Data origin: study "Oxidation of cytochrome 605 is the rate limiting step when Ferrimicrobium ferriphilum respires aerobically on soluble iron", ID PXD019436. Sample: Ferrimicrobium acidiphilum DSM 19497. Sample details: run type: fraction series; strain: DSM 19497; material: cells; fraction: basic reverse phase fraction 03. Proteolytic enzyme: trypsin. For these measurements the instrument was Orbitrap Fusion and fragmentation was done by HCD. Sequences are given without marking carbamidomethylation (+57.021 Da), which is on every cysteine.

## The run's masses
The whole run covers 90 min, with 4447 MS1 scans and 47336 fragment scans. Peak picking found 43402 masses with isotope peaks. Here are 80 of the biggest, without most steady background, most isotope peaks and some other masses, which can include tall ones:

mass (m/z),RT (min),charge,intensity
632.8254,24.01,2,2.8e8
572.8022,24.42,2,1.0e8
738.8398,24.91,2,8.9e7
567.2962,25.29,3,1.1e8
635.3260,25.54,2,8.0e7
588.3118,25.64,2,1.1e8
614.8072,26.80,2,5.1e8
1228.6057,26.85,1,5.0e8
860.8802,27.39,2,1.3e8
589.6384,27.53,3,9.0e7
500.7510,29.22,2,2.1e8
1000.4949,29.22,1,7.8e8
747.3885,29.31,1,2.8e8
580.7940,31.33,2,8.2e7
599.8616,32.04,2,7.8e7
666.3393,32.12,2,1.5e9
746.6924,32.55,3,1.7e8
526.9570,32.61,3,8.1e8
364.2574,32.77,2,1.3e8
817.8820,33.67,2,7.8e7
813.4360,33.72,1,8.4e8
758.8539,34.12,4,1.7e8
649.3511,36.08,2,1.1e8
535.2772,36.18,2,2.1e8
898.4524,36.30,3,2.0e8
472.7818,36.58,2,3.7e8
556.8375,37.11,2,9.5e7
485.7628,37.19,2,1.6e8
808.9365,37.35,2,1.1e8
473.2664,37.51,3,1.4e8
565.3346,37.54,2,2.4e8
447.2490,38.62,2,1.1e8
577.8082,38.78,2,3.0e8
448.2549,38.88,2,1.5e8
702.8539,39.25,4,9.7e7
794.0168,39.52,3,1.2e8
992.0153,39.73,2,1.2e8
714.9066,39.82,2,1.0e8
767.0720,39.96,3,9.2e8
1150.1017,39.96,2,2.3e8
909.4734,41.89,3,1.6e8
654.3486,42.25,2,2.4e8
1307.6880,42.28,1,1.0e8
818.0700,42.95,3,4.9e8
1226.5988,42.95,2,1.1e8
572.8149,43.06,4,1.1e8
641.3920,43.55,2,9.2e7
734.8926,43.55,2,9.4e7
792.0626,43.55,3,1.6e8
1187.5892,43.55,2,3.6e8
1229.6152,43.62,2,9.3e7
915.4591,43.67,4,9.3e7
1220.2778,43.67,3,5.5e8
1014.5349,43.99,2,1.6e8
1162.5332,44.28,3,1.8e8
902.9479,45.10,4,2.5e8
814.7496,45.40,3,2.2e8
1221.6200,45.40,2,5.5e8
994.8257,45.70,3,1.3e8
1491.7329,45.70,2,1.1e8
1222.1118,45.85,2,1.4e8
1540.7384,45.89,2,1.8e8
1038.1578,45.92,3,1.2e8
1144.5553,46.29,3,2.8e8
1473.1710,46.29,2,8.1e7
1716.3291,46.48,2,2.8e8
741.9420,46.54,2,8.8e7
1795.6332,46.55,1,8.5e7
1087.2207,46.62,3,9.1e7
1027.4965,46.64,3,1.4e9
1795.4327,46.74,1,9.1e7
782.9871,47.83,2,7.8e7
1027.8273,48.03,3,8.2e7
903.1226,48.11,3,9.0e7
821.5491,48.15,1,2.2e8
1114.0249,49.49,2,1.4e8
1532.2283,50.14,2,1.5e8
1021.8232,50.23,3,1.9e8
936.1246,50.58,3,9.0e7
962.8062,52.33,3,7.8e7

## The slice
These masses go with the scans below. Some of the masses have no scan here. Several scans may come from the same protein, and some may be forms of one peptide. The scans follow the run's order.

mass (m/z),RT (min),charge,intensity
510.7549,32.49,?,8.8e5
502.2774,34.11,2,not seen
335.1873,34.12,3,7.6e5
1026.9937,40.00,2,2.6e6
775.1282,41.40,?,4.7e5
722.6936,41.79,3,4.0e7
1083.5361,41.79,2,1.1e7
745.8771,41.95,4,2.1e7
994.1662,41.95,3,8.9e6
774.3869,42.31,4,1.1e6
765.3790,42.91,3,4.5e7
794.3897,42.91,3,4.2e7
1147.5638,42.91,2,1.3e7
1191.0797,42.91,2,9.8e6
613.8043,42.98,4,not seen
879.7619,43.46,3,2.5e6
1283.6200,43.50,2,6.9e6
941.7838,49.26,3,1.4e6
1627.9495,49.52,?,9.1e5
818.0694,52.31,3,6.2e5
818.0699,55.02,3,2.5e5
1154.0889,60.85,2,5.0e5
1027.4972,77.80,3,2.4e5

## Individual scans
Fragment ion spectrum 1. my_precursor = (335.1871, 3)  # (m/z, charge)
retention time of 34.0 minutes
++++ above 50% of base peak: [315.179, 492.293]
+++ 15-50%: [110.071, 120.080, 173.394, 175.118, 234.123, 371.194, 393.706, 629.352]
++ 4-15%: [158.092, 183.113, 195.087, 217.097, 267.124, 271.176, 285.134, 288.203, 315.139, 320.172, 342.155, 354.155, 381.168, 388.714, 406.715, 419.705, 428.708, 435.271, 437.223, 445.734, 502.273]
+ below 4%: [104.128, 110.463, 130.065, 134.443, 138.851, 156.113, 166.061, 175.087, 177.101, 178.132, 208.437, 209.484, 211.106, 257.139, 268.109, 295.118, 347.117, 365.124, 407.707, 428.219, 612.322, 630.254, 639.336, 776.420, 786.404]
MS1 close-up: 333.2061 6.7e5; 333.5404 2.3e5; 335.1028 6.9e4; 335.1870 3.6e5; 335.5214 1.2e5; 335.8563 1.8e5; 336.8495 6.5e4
Peak annotations:
y4	492.293
y5²⁺	315.179
y5	629.352
imm. H	110.071
imm. F	120.080
y1	175.118
int FH	285.134
y3	435.271
y2	288.203
y2-NH3	271.176
y6²⁺	388.714
y7-NH3²⁺	437.223
int FHG	342.155
y7²⁺	445.734
int HG	195.087
y1-NH3	158.092
y5-NH3	612.322
y6	776.420
b2-NH3	211.106
int FH-CO	257.139
Peptide call: LNFHGFLR
Confidence: very high, 99%
Close rivals: none close

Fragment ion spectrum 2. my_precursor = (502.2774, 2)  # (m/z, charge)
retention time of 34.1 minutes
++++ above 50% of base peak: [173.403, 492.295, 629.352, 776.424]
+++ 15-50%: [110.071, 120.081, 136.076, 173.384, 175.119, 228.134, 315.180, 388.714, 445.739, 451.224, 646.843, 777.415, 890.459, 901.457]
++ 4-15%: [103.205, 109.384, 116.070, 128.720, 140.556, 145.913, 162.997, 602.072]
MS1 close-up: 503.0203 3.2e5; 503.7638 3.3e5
Same neutral mass as scan 1, at another charge and at about the same time. Shared peaks include scan 1's y1, y4, y5, y5²⁺, y6, y6²⁺ and y7²⁺.
Peak annotations:
y4	492.295
y5	629.352
y6	776.424
y6²⁺	388.714
y7²⁺	445.739
y5²⁺	315.180
b2	228.134
y7	890.459
imm. H	110.071
y1	175.119
imm. F	120.081
Peptide call: LNFHGFLR
Confidence: very high, 99%
Close rivals: none close

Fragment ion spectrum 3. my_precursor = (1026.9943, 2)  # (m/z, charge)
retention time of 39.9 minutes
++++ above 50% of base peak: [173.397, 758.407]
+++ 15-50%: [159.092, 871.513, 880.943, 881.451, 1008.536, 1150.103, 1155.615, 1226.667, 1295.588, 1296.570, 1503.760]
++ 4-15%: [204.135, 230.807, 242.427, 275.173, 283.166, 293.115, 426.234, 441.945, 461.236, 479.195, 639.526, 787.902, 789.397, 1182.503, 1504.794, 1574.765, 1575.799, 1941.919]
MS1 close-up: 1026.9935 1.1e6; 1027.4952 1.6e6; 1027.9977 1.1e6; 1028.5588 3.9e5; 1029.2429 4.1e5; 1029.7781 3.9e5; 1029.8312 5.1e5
Peak annotations:
y8	758.407
y12	1226.667
b11	1295.588
y17²⁺ isotope	881.451
y15	1503.760
y17²⁺	880.943
y11	1155.615
y10	1008.536
imm. W	159.092
y5	461.236
b3	479.195
b10	1182.503
y16²⁺	787.902
y3	275.173
b2	293.115
y2	204.135
Peptide call: YEWAGGYAFHLPTVADAGK
Confidence: very high, 99%
Close rivals: none close

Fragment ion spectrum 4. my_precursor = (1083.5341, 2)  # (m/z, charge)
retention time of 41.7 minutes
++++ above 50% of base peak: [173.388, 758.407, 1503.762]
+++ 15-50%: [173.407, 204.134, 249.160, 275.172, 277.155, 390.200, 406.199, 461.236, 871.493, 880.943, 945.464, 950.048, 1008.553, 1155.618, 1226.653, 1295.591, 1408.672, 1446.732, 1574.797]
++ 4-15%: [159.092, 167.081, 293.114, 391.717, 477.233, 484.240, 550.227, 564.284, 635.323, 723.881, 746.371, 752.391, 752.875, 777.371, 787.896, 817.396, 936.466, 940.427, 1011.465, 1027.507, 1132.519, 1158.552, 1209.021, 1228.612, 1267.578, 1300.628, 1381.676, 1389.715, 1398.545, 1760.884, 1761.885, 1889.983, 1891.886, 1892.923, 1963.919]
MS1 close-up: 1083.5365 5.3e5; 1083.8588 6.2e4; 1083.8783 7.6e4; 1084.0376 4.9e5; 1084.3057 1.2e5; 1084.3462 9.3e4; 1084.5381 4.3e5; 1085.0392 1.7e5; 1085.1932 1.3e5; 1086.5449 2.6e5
Against scan 3, this peptide measures about 113.08 Da heavier. Shared peaks include scan 3's y5, y8, y10, y11, y12, y15, y16²⁺ and y17²⁺. Moved by the same mass: that scan's b2 to 406.199 (b3 here), b10 to 1295.591 (b11 here), b11 to 1408.672 (b12 here).
Peak annotations:
y8	758.407
y15	1503.762
b12	1408.672
y16	1574.797
y10	1008.553
y17²⁺	880.943
y12	1226.653
b11	1295.591
y9	871.493
b3	406.199
b2	277.155
y18²⁺	945.464
y3	275.172
y5	461.236
a2	249.160
y14	1446.732
y2	204.134
y11	1155.618
y4	390.200
y13	1389.715
y17 isotope	1761.885
b17	1891.886
y16²⁺	787.896
y15²⁺	752.391
y17	1760.884
int YE	293.114
b9	1011.465
b7	777.371
y18-H2O²⁺	936.466
b8	940.427
int PTVAD	484.240
imm. W	159.092
y14²⁺	723.881
Peptide call: LYEWAGGYAFHLPTVADAGK
Confidence: very high, 99%
Close rivals: none close

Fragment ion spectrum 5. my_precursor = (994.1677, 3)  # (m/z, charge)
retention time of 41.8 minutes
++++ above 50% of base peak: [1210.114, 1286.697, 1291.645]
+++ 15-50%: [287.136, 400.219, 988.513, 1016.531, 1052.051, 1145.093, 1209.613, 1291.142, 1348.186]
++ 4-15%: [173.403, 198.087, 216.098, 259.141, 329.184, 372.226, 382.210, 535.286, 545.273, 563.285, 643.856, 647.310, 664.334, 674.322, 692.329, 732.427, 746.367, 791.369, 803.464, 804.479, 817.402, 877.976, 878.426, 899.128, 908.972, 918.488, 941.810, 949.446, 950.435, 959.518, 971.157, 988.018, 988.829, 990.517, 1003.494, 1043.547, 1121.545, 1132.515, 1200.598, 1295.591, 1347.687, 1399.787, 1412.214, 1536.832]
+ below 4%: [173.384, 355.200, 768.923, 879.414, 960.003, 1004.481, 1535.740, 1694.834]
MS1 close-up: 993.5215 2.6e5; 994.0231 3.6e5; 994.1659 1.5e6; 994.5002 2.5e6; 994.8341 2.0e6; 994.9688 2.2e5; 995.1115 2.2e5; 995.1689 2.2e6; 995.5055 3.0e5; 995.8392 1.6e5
Peak annotations:
y24²⁺ isotope	1291.645
y23²⁺ isotope	1210.114
y13	1286.697
y22²⁺	1145.093
y20²⁺	1016.531
y24²⁺	1291.142
y23²⁺	1209.613
y21²⁺	1052.051
y25²⁺ isotope	1348.186
y19²⁺ isotope	988.513
b5	400.219
b4	287.136
b7	692.329
y25²⁺	1347.687
y8	803.464
y14	1399.787
b6	563.285
a5	372.226
y19²⁺	988.018
y13²⁺	643.856
b9	949.446
y23-H2O²⁺	1200.598
a6	535.286
a4	259.141
y15	1536.832
y18²⁺	959.518
y9	918.488
b3	216.098
int SGAL	329.184
b3-H2O	198.087
y21-NH3²⁺	1043.547
b7-H2O	674.322
b15²⁺	791.369
y17²⁺	877.976
b5-H2O	382.210
b6-H2O	545.273
a7	664.334
y7	732.427
y15²⁺	768.923
Peptide call: ASGALYEWAGGYAFHLPTVADAGKIEASK
Confidence: very high, 99%
Close rivals: none close

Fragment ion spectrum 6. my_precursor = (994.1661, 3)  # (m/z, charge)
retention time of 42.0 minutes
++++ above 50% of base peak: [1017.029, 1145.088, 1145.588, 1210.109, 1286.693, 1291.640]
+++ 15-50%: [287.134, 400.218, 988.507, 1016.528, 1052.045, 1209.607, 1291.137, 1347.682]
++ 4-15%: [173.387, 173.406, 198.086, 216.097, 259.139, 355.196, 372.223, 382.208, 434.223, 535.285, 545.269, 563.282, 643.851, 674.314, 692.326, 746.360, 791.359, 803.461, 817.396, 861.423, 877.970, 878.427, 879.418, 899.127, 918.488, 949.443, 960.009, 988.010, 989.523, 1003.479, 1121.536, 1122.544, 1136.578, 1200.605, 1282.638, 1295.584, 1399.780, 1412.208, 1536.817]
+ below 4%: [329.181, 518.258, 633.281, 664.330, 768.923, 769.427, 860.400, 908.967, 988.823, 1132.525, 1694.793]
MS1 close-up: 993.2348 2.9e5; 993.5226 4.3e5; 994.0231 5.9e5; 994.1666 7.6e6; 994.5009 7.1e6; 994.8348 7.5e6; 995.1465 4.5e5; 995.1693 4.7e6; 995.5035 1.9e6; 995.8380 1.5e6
Same precursor as scan 5 and at about the same time. Recurring here: scan 5's y17²⁺, y19²⁺, y20²⁺, y21²⁺, y22²⁺, y23²⁺, y24²⁺ and y25²⁺.
Peak annotations:
y24²⁺ isotope	1291.640
y23²⁺ isotope	1210.109
y22²⁺ isotope	1145.588
y20²⁺ isotope	1017.029
y13	1286.693
y22²⁺	1145.088
y24²⁺	1291.137
y23²⁺	1209.607
y20²⁺	1016.528
y21²⁺	1052.045
y25²⁺	1347.682
b5	400.218
b4	287.134
b7	692.326
a5	372.223
y10	989.523
y14	1399.780
b6	563.282
b9	949.443
y8	803.461
y23-H2O²⁺	1200.605
y19²⁺	988.010
a4	259.139
y13²⁺	643.851
b3	216.097
b3-H2O	198.086
b7-H2O	674.314
a6	535.285
y17²⁺	877.970
y22-NH3²⁺	1136.578
b6-H2O	545.269
b5-H2O	382.208
y24-NH3²⁺	1282.638
y9	918.488
b15²⁺	791.359
y4	434.223
int SGAL	329.181
a7	664.330
b8-H2O	860.400
b16	1694.793
y15²⁺ isotope	769.427
y15²⁺	768.923
Peptide call: ASGALYEWAGGYAFHLPTVADAGKIEASK
Confidence: very high, 99%
Close rivals: none close

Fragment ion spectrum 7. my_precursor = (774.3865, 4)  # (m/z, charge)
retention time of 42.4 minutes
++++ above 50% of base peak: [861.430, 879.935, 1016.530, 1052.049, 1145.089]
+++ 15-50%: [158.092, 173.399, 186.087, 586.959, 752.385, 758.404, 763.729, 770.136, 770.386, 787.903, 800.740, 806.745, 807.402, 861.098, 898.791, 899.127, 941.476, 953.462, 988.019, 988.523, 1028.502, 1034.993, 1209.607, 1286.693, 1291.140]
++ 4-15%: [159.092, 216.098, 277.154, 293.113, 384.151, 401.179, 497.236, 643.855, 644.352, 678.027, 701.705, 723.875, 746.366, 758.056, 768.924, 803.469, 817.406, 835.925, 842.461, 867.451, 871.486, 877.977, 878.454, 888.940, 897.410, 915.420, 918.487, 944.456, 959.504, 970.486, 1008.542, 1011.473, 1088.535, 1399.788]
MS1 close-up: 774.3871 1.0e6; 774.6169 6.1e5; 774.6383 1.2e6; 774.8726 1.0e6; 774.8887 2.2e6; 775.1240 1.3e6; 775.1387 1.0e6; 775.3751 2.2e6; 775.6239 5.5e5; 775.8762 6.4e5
Relative to scan 5, the neutral mass is about 114.04 Da heavier. Recurring here: that scan's y17²⁺, y18²⁺, y19²⁺, y20²⁺, y21²⁺, y22²⁺, y23²⁺ and y24²⁺. Shifted by that mass: that scan's b4 to 401.179 (b5 here).
Peak annotations:
y20²⁺	1016.530
y21²⁺	1052.049
y22²⁺	1145.089
y24³⁺ isotope	861.430
y13	1286.693
y23²⁺	1209.607
y25³⁺ isotope	899.127
a2	158.092
b2	186.087
y22³⁺	763.729
y24³⁺	861.098
y24²⁺	1291.140
y19²⁺ isotope	988.523
precursor-NH3⁴⁺ isotope	770.386
b18²⁺	953.462
y23³⁺	806.745
precursor-NH3⁴⁺	770.136
y19²⁺	988.019
y25³⁺	898.791
y27³⁺	941.476
y28³⁺	970.486
y13²⁺ isotope	644.352
int ASG	216.098
b5	401.179
int YE	293.113
y20³⁺	678.027
y21³⁺	701.705
b5-NH3	384.151
y17²⁺	877.977
b18-H2O²⁺	944.456
y16²⁺	842.461
b6-NH3	497.236
y13²⁺	643.855
y14	1399.788
y8	803.469
y9	918.487
imm. W	159.092
y15²⁺	768.924
y18²⁺	959.504
int LY	277.154
Peptide call: NASGALYEWAGGYAFHLPTVADAGKIEASK
Confidence: very high, 99%
Close rivals: none close

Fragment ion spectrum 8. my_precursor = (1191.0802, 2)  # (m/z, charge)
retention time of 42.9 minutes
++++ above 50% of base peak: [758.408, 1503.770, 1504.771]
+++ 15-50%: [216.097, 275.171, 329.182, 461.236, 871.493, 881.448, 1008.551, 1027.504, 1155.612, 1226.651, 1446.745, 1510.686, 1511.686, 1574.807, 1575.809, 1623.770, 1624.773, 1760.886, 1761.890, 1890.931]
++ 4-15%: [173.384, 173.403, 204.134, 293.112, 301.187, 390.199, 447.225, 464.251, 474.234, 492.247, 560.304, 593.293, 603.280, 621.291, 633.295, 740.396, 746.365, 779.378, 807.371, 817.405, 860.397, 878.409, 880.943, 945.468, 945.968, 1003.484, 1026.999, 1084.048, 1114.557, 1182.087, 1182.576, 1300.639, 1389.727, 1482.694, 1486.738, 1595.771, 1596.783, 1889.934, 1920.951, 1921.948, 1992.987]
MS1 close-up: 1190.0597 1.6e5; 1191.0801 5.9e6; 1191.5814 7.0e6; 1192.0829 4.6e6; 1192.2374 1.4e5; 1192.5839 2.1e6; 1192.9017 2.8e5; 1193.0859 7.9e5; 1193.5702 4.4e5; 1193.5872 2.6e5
Compared with scan 4, this peptide measures about 215.09 Da heavier. Shared peaks include scan 4's y12, y13, y14, y15, y16, y17, y17²⁺ and y18²⁺. Moved by the same mass: that scan's b2 to 492.247 (b5 here), b3 to 621.291 (b6 here), b11 to 1510.686 (b14 here), b12 to 1623.770 (b15 here).
Peak annotations:
y8	758.408
y15 isotope	1504.771
y15	1503.770
y16 isotope	1575.809
y16	1574.807
y17 isotope	1761.890
b15 isotope	1624.773
y9	871.493
y17	1760.886
b15	1623.770
y10	1008.551
b14 isotope	1511.686
y5	461.236
y12	1226.651
b14	1510.686
y3	275.171
y19²⁺ isotope	1027.504
y11	1155.612
b3	216.097
y17²⁺ isotope	881.448
y18 isotope	1890.931
y14	1446.745
b4	329.182
y17²⁺	880.943
b8	878.409
b6	621.291
y4	390.199
y18	1889.934
b7	807.371
b6-H2O	603.280
b5	492.247
y19²⁺	1026.999
y18²⁺ isotope	945.968
precursor-NH3²⁺	1182.576
y13	1389.727
a15 isotope	1596.783
a4	301.187
y15-NH3	1486.738
a6	593.293
y18²⁺	945.468
a15	1595.771
y6	560.304
a5	464.251
b8-H2O	860.397
b18 isotope	1921.948
y2	204.134
a7	779.378
a14	1482.694
int YE	293.112
y8-H2O	740.396
precursor-H2O²⁺	1182.087
b5-H2O	474.234
b18	1920.951
Peptide call: SGALYEWAGGYAFHLPTVADAGK
Confidence: very high, 99%
Close rivals: none close

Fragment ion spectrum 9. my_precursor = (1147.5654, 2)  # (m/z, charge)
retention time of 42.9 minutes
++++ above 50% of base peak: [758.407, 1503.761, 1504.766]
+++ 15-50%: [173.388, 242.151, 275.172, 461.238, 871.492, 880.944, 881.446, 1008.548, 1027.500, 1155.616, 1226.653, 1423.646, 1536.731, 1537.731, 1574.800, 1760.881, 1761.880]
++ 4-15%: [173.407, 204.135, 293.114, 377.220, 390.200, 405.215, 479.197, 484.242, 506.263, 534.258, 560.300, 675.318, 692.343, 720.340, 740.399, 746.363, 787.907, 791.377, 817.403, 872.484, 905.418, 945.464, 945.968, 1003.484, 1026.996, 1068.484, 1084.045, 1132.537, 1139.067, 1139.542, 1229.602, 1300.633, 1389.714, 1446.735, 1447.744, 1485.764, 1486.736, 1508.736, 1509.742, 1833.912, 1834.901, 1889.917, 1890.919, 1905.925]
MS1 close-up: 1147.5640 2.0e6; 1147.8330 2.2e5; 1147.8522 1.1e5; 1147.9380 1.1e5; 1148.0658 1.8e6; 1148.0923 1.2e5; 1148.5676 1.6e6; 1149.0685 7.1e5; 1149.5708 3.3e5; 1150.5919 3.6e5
Against scan 8, the neutral mass is about 87.03 Da lighter. The two peak together, so the shorter may have broken off the longer in the ion source. Shared peaks include that scan's y14, y15, y16, y17, y17²⁺, y18, y18²⁺ and y19²⁺. Shifted by that mass: scan 8's b4 to 242.151 (b3 here), b5 to 405.215 (b4 here), b6 to 534.258 (b5 here), b7 to 720.340 (b6 here), b8 to 791.377 (b7 here).
Peak annotations:
y8	758.407
y15 isotope	1504.766
y15	1503.761
y16	1574.800
b14 isotope	1537.731
b14	1536.731
y17 isotope	1761.880
y9	871.492
y10	1008.548
y17	1760.881
y17²⁺ isotope	881.446
y12	1226.653
b13	1423.646
y5	461.238
y3	275.172
b3	242.151
y19²⁺ isotope	1027.500
y17²⁺	880.944
y11	1155.616
y14 isotope	1447.744
b7	791.377
y4	390.200
y14	1446.735
y18 isotope	1890.919
y13	1389.714
b5	534.258
b15²⁺	817.403
y18²⁺ isotope	945.968
y18	1889.917
a5	506.263
b17 isotope	1834.901
y19²⁺	1026.996
b6	720.340
y15-NH3	1486.736
y2	204.135
a14 isotope	1509.742
y18²⁺	945.464
a14	1508.736
int YE	293.114
precursor-NH3²⁺	1139.067
a6	692.343
y6	560.300
a4	377.220
y16²⁺	787.907
b4	405.215
int PTVAD	484.242
b10	1068.484
b9	905.418
y15-H2O	1485.764
int YEW	479.197
y8-H2O	740.399
b17	1833.912
Peptide call: GALYEWAGGYAFHLPTVADAGK
Confidence: very high, 99%
Close rivals: none close

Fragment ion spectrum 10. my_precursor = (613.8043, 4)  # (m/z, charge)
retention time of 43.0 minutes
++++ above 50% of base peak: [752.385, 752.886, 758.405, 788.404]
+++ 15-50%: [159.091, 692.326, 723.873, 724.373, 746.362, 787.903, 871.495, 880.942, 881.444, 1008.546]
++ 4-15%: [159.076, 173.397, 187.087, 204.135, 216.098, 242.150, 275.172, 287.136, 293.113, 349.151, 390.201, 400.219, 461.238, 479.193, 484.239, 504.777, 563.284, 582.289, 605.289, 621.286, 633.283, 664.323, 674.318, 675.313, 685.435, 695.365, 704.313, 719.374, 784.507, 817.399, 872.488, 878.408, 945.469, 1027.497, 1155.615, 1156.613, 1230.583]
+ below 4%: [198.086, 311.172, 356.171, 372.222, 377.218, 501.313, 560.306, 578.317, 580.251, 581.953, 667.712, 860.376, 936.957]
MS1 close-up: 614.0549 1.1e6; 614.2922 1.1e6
Relative to scan 8, this peptide measures about 71.04 Da heavier. Recurring here: that scan's y5, y6, y8, y9, y10, y11, y17²⁺ and y18²⁺. Moved by the same mass: scan 8's b3 to 287.136 (b4 here), b4 to 400.219 (b5 here), b5 to 563.284 (b6 here), b6 to 692.326 (b7 here), b7 to 878.408 (b8 here).
Peak annotations:
y15²⁺ isotope	752.886
y15²⁺	752.385
y8	758.405
y16²⁺ isotope	788.404
y16²⁺	787.903
imm. W	159.091
y17²⁺ isotope	881.444
y17²⁺	880.942
y10	1008.546
y14²⁺ isotope	724.373
y14²⁺	723.873
y9	871.495
b7	692.326
y3	275.172
y13²⁺	695.365
b7-H2O	674.318
b5	400.219
b8	878.408
b4	287.136
b2	159.076
y18²⁺	945.469
y11 isotope	1156.613
y5	461.238
y2	204.135
y11	1155.615
int YE	293.113
b6	563.284
y10²⁺	504.777
y4	390.201
int YEW	479.193
y4-NH3²⁺	187.087
int AGGY	349.151
int PTVAD	484.239
int GAL	242.150
b3	216.098
y11²⁺	578.317
a5	372.222
b3-H2O	198.086
y6	560.306
y18-NH3²⁺	936.957
int AFH	356.171
Peptide call: ASGALYEWAGGYAFHLPTVADAGK
Confidence: very high, 99%
Close rivals: none close

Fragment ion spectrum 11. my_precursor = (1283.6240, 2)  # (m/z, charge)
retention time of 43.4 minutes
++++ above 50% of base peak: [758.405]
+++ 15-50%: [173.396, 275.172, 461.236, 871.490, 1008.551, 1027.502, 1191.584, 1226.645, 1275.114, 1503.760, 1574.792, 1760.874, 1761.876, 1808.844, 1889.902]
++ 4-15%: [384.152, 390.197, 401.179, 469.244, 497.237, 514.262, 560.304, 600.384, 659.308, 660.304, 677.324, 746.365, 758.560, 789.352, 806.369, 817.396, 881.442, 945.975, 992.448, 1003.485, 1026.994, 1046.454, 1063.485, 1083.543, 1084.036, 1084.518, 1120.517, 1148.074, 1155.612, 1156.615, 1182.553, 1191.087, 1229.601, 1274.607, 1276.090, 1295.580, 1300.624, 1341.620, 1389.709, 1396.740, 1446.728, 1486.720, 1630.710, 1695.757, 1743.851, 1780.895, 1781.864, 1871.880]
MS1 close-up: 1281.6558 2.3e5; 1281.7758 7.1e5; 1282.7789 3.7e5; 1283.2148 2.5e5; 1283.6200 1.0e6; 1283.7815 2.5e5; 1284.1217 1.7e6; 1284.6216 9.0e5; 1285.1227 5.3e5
Relative to scan 10, the neutral mass is about 114.05 Da heavier. Shared peaks include scan 10's y3, y4, y5, y6, y8, y9, y10 and y11. Moved by the same mass: that scan's b4 to 401.179 (b5 here), b5 to 514.262 (b6 here), b6 to 677.324 (b7 here), b7 to 806.369 (b8 here), b8 to 992.448 (b9 here).
Peak annotations:
y8	758.405
y15	1503.760
y16	1574.792
y17 isotope	1761.876
y17	1760.874
y10	1008.551
y9	871.490
b17	1808.844
y3	275.172
y5	461.236
y18	1889.902
precursor-NH3²⁺	1275.114
y23²⁺ isotope	1191.584
y12	1226.645
y19²⁺ isotope	1027.502
b16	1695.757
y14	1446.728
b5	401.179
b8	806.369
b6	514.262
y11 isotope	1156.615
b6-NH3	497.237
y4	390.197
b5-NH3	384.152
y11	1155.612
y20²⁺ isotope	1084.036
b7-NH3	660.304
b10	1063.485
b7	677.324
y19²⁺	1026.994
y13	1389.709
b9	992.448
y23²⁺	1191.087
y20²⁺	1083.543
y15-NH3	1486.720
precursor-H2O²⁺	1274.607
b10-NH3	1046.454
b7-H2O	659.308
y17-NH3	1743.851
b11	1120.517
y6	560.304
Peptide call: NASGALYEWAGGYAFHLPTVADAGK
Confidence: very high, 99%
Close rivals: none close

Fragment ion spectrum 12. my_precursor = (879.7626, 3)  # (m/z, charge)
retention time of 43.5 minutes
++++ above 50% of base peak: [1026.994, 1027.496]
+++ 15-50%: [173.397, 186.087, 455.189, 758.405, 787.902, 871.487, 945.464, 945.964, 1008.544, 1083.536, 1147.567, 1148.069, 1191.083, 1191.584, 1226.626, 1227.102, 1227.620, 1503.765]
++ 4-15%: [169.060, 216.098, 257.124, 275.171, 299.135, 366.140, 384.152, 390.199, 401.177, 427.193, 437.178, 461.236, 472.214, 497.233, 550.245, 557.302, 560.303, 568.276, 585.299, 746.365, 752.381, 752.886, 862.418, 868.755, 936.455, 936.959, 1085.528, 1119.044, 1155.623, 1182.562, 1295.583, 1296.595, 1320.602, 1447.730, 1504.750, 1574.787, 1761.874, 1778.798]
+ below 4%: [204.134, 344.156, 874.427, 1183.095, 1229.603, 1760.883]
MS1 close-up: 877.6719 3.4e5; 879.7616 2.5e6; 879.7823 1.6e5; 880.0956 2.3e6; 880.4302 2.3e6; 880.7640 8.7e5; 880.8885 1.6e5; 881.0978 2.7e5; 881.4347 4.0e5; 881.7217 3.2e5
Relative to scan 11, the neutral mass is about 71.03 Da heavier. Recurring here: scan 11's y10, y11, y15, y16, y17, y19²⁺, y20²⁺ and y23²⁺. Shifted by that mass: scan 11's b5 to 472.214 (b6 here), b6 to 585.299 (b7 here).
Peak annotations:
y19²⁺ isotope	1027.496
y19²⁺	1026.994
y8	758.405
y18²⁺ isotope	945.964
y22²⁺ isotope	1148.069
y23²⁺ isotope	1191.584
y18²⁺	945.464
y20²⁺	1083.536
b2	186.087
y16²⁺	787.902
y23²⁺	1191.083
y22²⁺	1147.567
y10	1008.544
y15	1503.765
y9	871.487
b6-NH3	455.189
y15²⁺ isotope	752.886
b3	257.124
y21²⁺	1119.044
b7-NH3	568.276
y15²⁺	752.381
y3	275.171
y16	1574.787
y18-H2O²⁺ isotope	936.959
y11	1155.623
b6	472.214
y5	461.236
y18-H2O²⁺	936.455
b5-NH3	384.152
b7	585.299
y17 isotope	1761.874
b2-NH3	169.060
y23-NH3²⁺	1182.562
y4	390.199
b5	401.177
y6	560.303
int ASG	216.098
a7	557.302
y2	204.134
y17	1760.883
b4	344.156
Peptide call: ANASGALYEWAGGYAFHLPTVADAGK
Confidence: very high, 99%
Close rivals: none close

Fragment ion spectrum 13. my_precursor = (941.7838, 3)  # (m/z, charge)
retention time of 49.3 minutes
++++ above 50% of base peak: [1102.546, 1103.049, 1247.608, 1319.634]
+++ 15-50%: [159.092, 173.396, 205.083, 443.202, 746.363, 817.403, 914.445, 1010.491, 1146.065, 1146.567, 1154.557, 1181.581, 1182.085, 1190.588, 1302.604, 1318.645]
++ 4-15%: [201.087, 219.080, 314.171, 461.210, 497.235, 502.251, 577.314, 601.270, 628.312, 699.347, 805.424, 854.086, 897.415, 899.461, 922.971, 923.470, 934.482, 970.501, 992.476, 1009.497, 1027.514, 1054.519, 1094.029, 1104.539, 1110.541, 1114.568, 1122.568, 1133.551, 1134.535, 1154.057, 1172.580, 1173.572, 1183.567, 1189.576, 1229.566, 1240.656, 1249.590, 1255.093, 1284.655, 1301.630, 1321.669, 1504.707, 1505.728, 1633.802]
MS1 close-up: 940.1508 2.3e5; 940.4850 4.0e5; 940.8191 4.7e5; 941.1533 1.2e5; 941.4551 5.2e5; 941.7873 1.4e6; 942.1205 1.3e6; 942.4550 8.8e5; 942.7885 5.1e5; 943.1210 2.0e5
Peak annotations:
b14	1319.634
y12	1247.608
imm. W	159.092
b13	1190.588
y13	1318.645
y2	205.083
b12-NH3	1010.491
b11	914.445
b14-NH3	1302.604
b12	1027.514
y5	502.251
y9	970.501
b13-NH3	1173.572
y8	899.461
b14-H2O	1301.630
b12-H2O	1009.497
b15	1505.728
b13-H2O	1172.580
b7	628.312
y14	1504.707
b11-NH3	897.415
y10	1133.551
b6-NH3	497.235
b8	699.347
Peptide call: ANGSIANASGALYEWAGGYAFHLPTVAD
Confidence: high, 90%
Close rivals: none close

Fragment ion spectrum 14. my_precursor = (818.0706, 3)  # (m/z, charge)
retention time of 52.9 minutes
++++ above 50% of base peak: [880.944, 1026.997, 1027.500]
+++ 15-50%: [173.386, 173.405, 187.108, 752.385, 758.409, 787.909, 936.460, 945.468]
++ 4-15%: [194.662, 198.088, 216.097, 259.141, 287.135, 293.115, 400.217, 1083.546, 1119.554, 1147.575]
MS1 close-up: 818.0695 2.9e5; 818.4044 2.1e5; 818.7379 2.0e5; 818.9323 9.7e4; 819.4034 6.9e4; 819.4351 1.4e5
The same neutral mass as scan 10, in a different charge state, but 10 min later. Shared peaks include that scan's b3, b4, b5, y8, y15²⁺, y16²⁺, y17²⁺ and y18²⁺.
Peak annotations:
y19²⁺ isotope	1027.500
y17²⁺	880.944
y19²⁺	1026.997
y18²⁺	945.468
y8	758.409
y2-NH3	187.108
y15²⁺	752.385
y16²⁺	787.909
y18-H2O²⁺	936.460
b4	287.135
y20²⁺	1083.546
int YE	293.115
a4	259.141
y22²⁺	1147.575
b3	216.097
b3-H2O	198.088
b5	400.217
Peptide call: ASGALYEWAGGYAFHLPTVADAGK
Confidence: high, 90%
Close rivals: none close

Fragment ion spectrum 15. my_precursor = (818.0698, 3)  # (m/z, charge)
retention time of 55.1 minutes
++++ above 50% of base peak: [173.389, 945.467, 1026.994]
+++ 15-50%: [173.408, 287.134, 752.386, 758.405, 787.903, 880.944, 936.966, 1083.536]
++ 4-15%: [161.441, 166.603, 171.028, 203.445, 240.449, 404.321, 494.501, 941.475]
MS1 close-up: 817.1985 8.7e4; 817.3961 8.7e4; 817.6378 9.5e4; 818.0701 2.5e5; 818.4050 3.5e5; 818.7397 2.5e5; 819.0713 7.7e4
Same neutral mass as scan 10, at another charge, but 12 min later. Recurring here: that scan's b4, y8, y15²⁺, y16²⁺, y17²⁺ and y18²⁺.
Peak annotations:
y19²⁺	1026.994
y18²⁺	945.467
y17²⁺	880.944
y8	758.405
y20²⁺	1083.536
y15²⁺	752.386
y16²⁺	787.903
b4	287.134
Peptide call: ASGALYEWAGGYAFHLPTVADAGK
Confidence: high, 90%
Close rivals: none close

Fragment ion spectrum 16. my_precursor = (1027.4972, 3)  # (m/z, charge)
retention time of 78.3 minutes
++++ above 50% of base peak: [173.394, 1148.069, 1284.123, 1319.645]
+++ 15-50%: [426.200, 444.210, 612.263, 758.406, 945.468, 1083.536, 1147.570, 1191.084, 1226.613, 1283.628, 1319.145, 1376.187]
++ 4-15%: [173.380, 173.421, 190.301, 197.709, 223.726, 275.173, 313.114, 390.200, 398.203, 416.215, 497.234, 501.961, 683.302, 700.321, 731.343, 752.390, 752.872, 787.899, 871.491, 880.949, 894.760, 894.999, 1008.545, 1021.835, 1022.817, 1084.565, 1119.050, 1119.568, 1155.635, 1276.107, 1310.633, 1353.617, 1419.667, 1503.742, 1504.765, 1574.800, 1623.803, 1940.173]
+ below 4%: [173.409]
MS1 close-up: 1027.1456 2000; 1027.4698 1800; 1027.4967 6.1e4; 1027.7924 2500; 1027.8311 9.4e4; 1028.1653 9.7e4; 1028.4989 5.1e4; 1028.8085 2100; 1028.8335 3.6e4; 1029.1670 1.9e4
Against scan 12, the neutral mass is about 443.20 Da heavier. Recurring here: that scan's y15²⁺, y16, y16²⁺, y18²⁺, y20²⁺, y21²⁺, y22²⁺ and y23²⁺. Moved by the same mass: scan 12's b3 to 700.321 (b8 here).
Peak annotations:
y26²⁺ isotope	1319.645
y25²⁺ isotope	1284.123
y22²⁺ isotope	1148.069
y23²⁺	1191.084
y26²⁺	1319.145
y24²⁺	1226.613
y8	758.406
y25²⁺	1283.628
y22²⁺	1147.570
b5-H2O	426.200
b5	444.210
y20²⁺	1083.536
y18²⁺	945.468
b7-NH3	612.263
y17²⁺	880.949
a5	416.215
y15	1503.742
precursor-NH3³⁺	1021.835
y9	871.491
b8-NH3	683.302
b26²⁺	1310.633
y11	1155.635
b4-H2O	313.114
y15²⁺	752.390
y16	1574.800
y10	1008.545
b8	700.321
y16²⁺	787.899
b6-H2O	497.234
y4	390.200
y3	275.173
y21²⁺	1119.050
Peptide call: AN(deam)GSIANASGALYEWAGGYAFHLPTVADAGK
Confidence: very high, 98%
Close rivals: none close

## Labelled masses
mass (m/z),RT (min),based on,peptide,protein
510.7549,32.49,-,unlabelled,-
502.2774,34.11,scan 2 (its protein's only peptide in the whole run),LNFHGFLR,Uncharacterized protein (A0A0D8FW20) (rests on one peptide)
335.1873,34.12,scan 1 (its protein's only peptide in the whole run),LNFHGFLR,Uncharacterized protein (A0A0D8FW20) (rests on one peptide)
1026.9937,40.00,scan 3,YEWAGGYAFHLPTVADAGK,Uncharacterized protein (A0A0D8FVC6)
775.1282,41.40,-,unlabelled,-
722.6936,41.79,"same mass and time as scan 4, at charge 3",LYEWAGGYAFHLPTVADAGK,Uncharacterized protein (A0A0D8FVC6)
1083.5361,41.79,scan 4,LYEWAGGYAFHLPTVADAGK,Uncharacterized protein (A0A0D8FVC6)
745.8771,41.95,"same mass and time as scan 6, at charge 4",ASGALYEWAGGYAFHLPTVADAGKIEASK,Uncharacterized protein (A0A0D8FVC6)
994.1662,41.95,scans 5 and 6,ASGALYEWAGGYAFHLPTVADAGKIEASK,Uncharacterized protein (A0A0D8FVC6)
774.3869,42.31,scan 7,NASGALYEWAGGYAFHLPTVADAGKIEASK,Uncharacterized protein (A0A0D8FVC6)
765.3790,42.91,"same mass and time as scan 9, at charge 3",GALYEWAGGYAFHLPTVADAGK,Uncharacterized protein (A0A0D8FVC6)
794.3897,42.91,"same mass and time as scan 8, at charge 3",SGALYEWAGGYAFHLPTVADAGK,Uncharacterized protein (A0A0D8FVC6)
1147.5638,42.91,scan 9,GALYEWAGGYAFHLPTVADAGK,Uncharacterized protein (A0A0D8FVC6)
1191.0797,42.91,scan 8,SGALYEWAGGYAFHLPTVADAGK,Uncharacterized protein (A0A0D8FVC6)
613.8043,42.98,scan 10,ASGALYEWAGGYAFHLPTVADAGK,Uncharacterized protein (A0A0D8FVC6)
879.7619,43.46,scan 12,ANASGALYEWAGGYAFHLPTVADAGK,Uncharacterized protein (A0A0D8FVC6)
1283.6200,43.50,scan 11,NASGALYEWAGGYAFHLPTVADAGK,Uncharacterized protein (A0A0D8FVC6)
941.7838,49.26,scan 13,ANGSIANASGALYEWAGGYAFHLPTVAD,Uncharacterized protein (A0A0D8FVC6)
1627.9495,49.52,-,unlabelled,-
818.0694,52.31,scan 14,ASGALYEWAGGYAFHLPTVADAGK,Uncharacterized protein (A0A0D8FVC6)
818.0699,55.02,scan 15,ASGALYEWAGGYAFHLPTVADAGK,Uncharacterized protein (A0A0D8FVC6)
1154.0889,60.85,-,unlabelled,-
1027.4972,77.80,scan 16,AN(deam)GSIANASGALYEWAGGYAFHLPTVADAGK,Uncharacterized protein (A0A0D8FVC6)

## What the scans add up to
- Scans 3, 4, 5, 6, 7, 8, 9, 10, 11, 12, 13, 14, 15 and 16: 11 peptides of Uncharacterized protein (FEAC_09450, A0A0D8FVC6). These scans cover residues 639-674 of its 888 residues.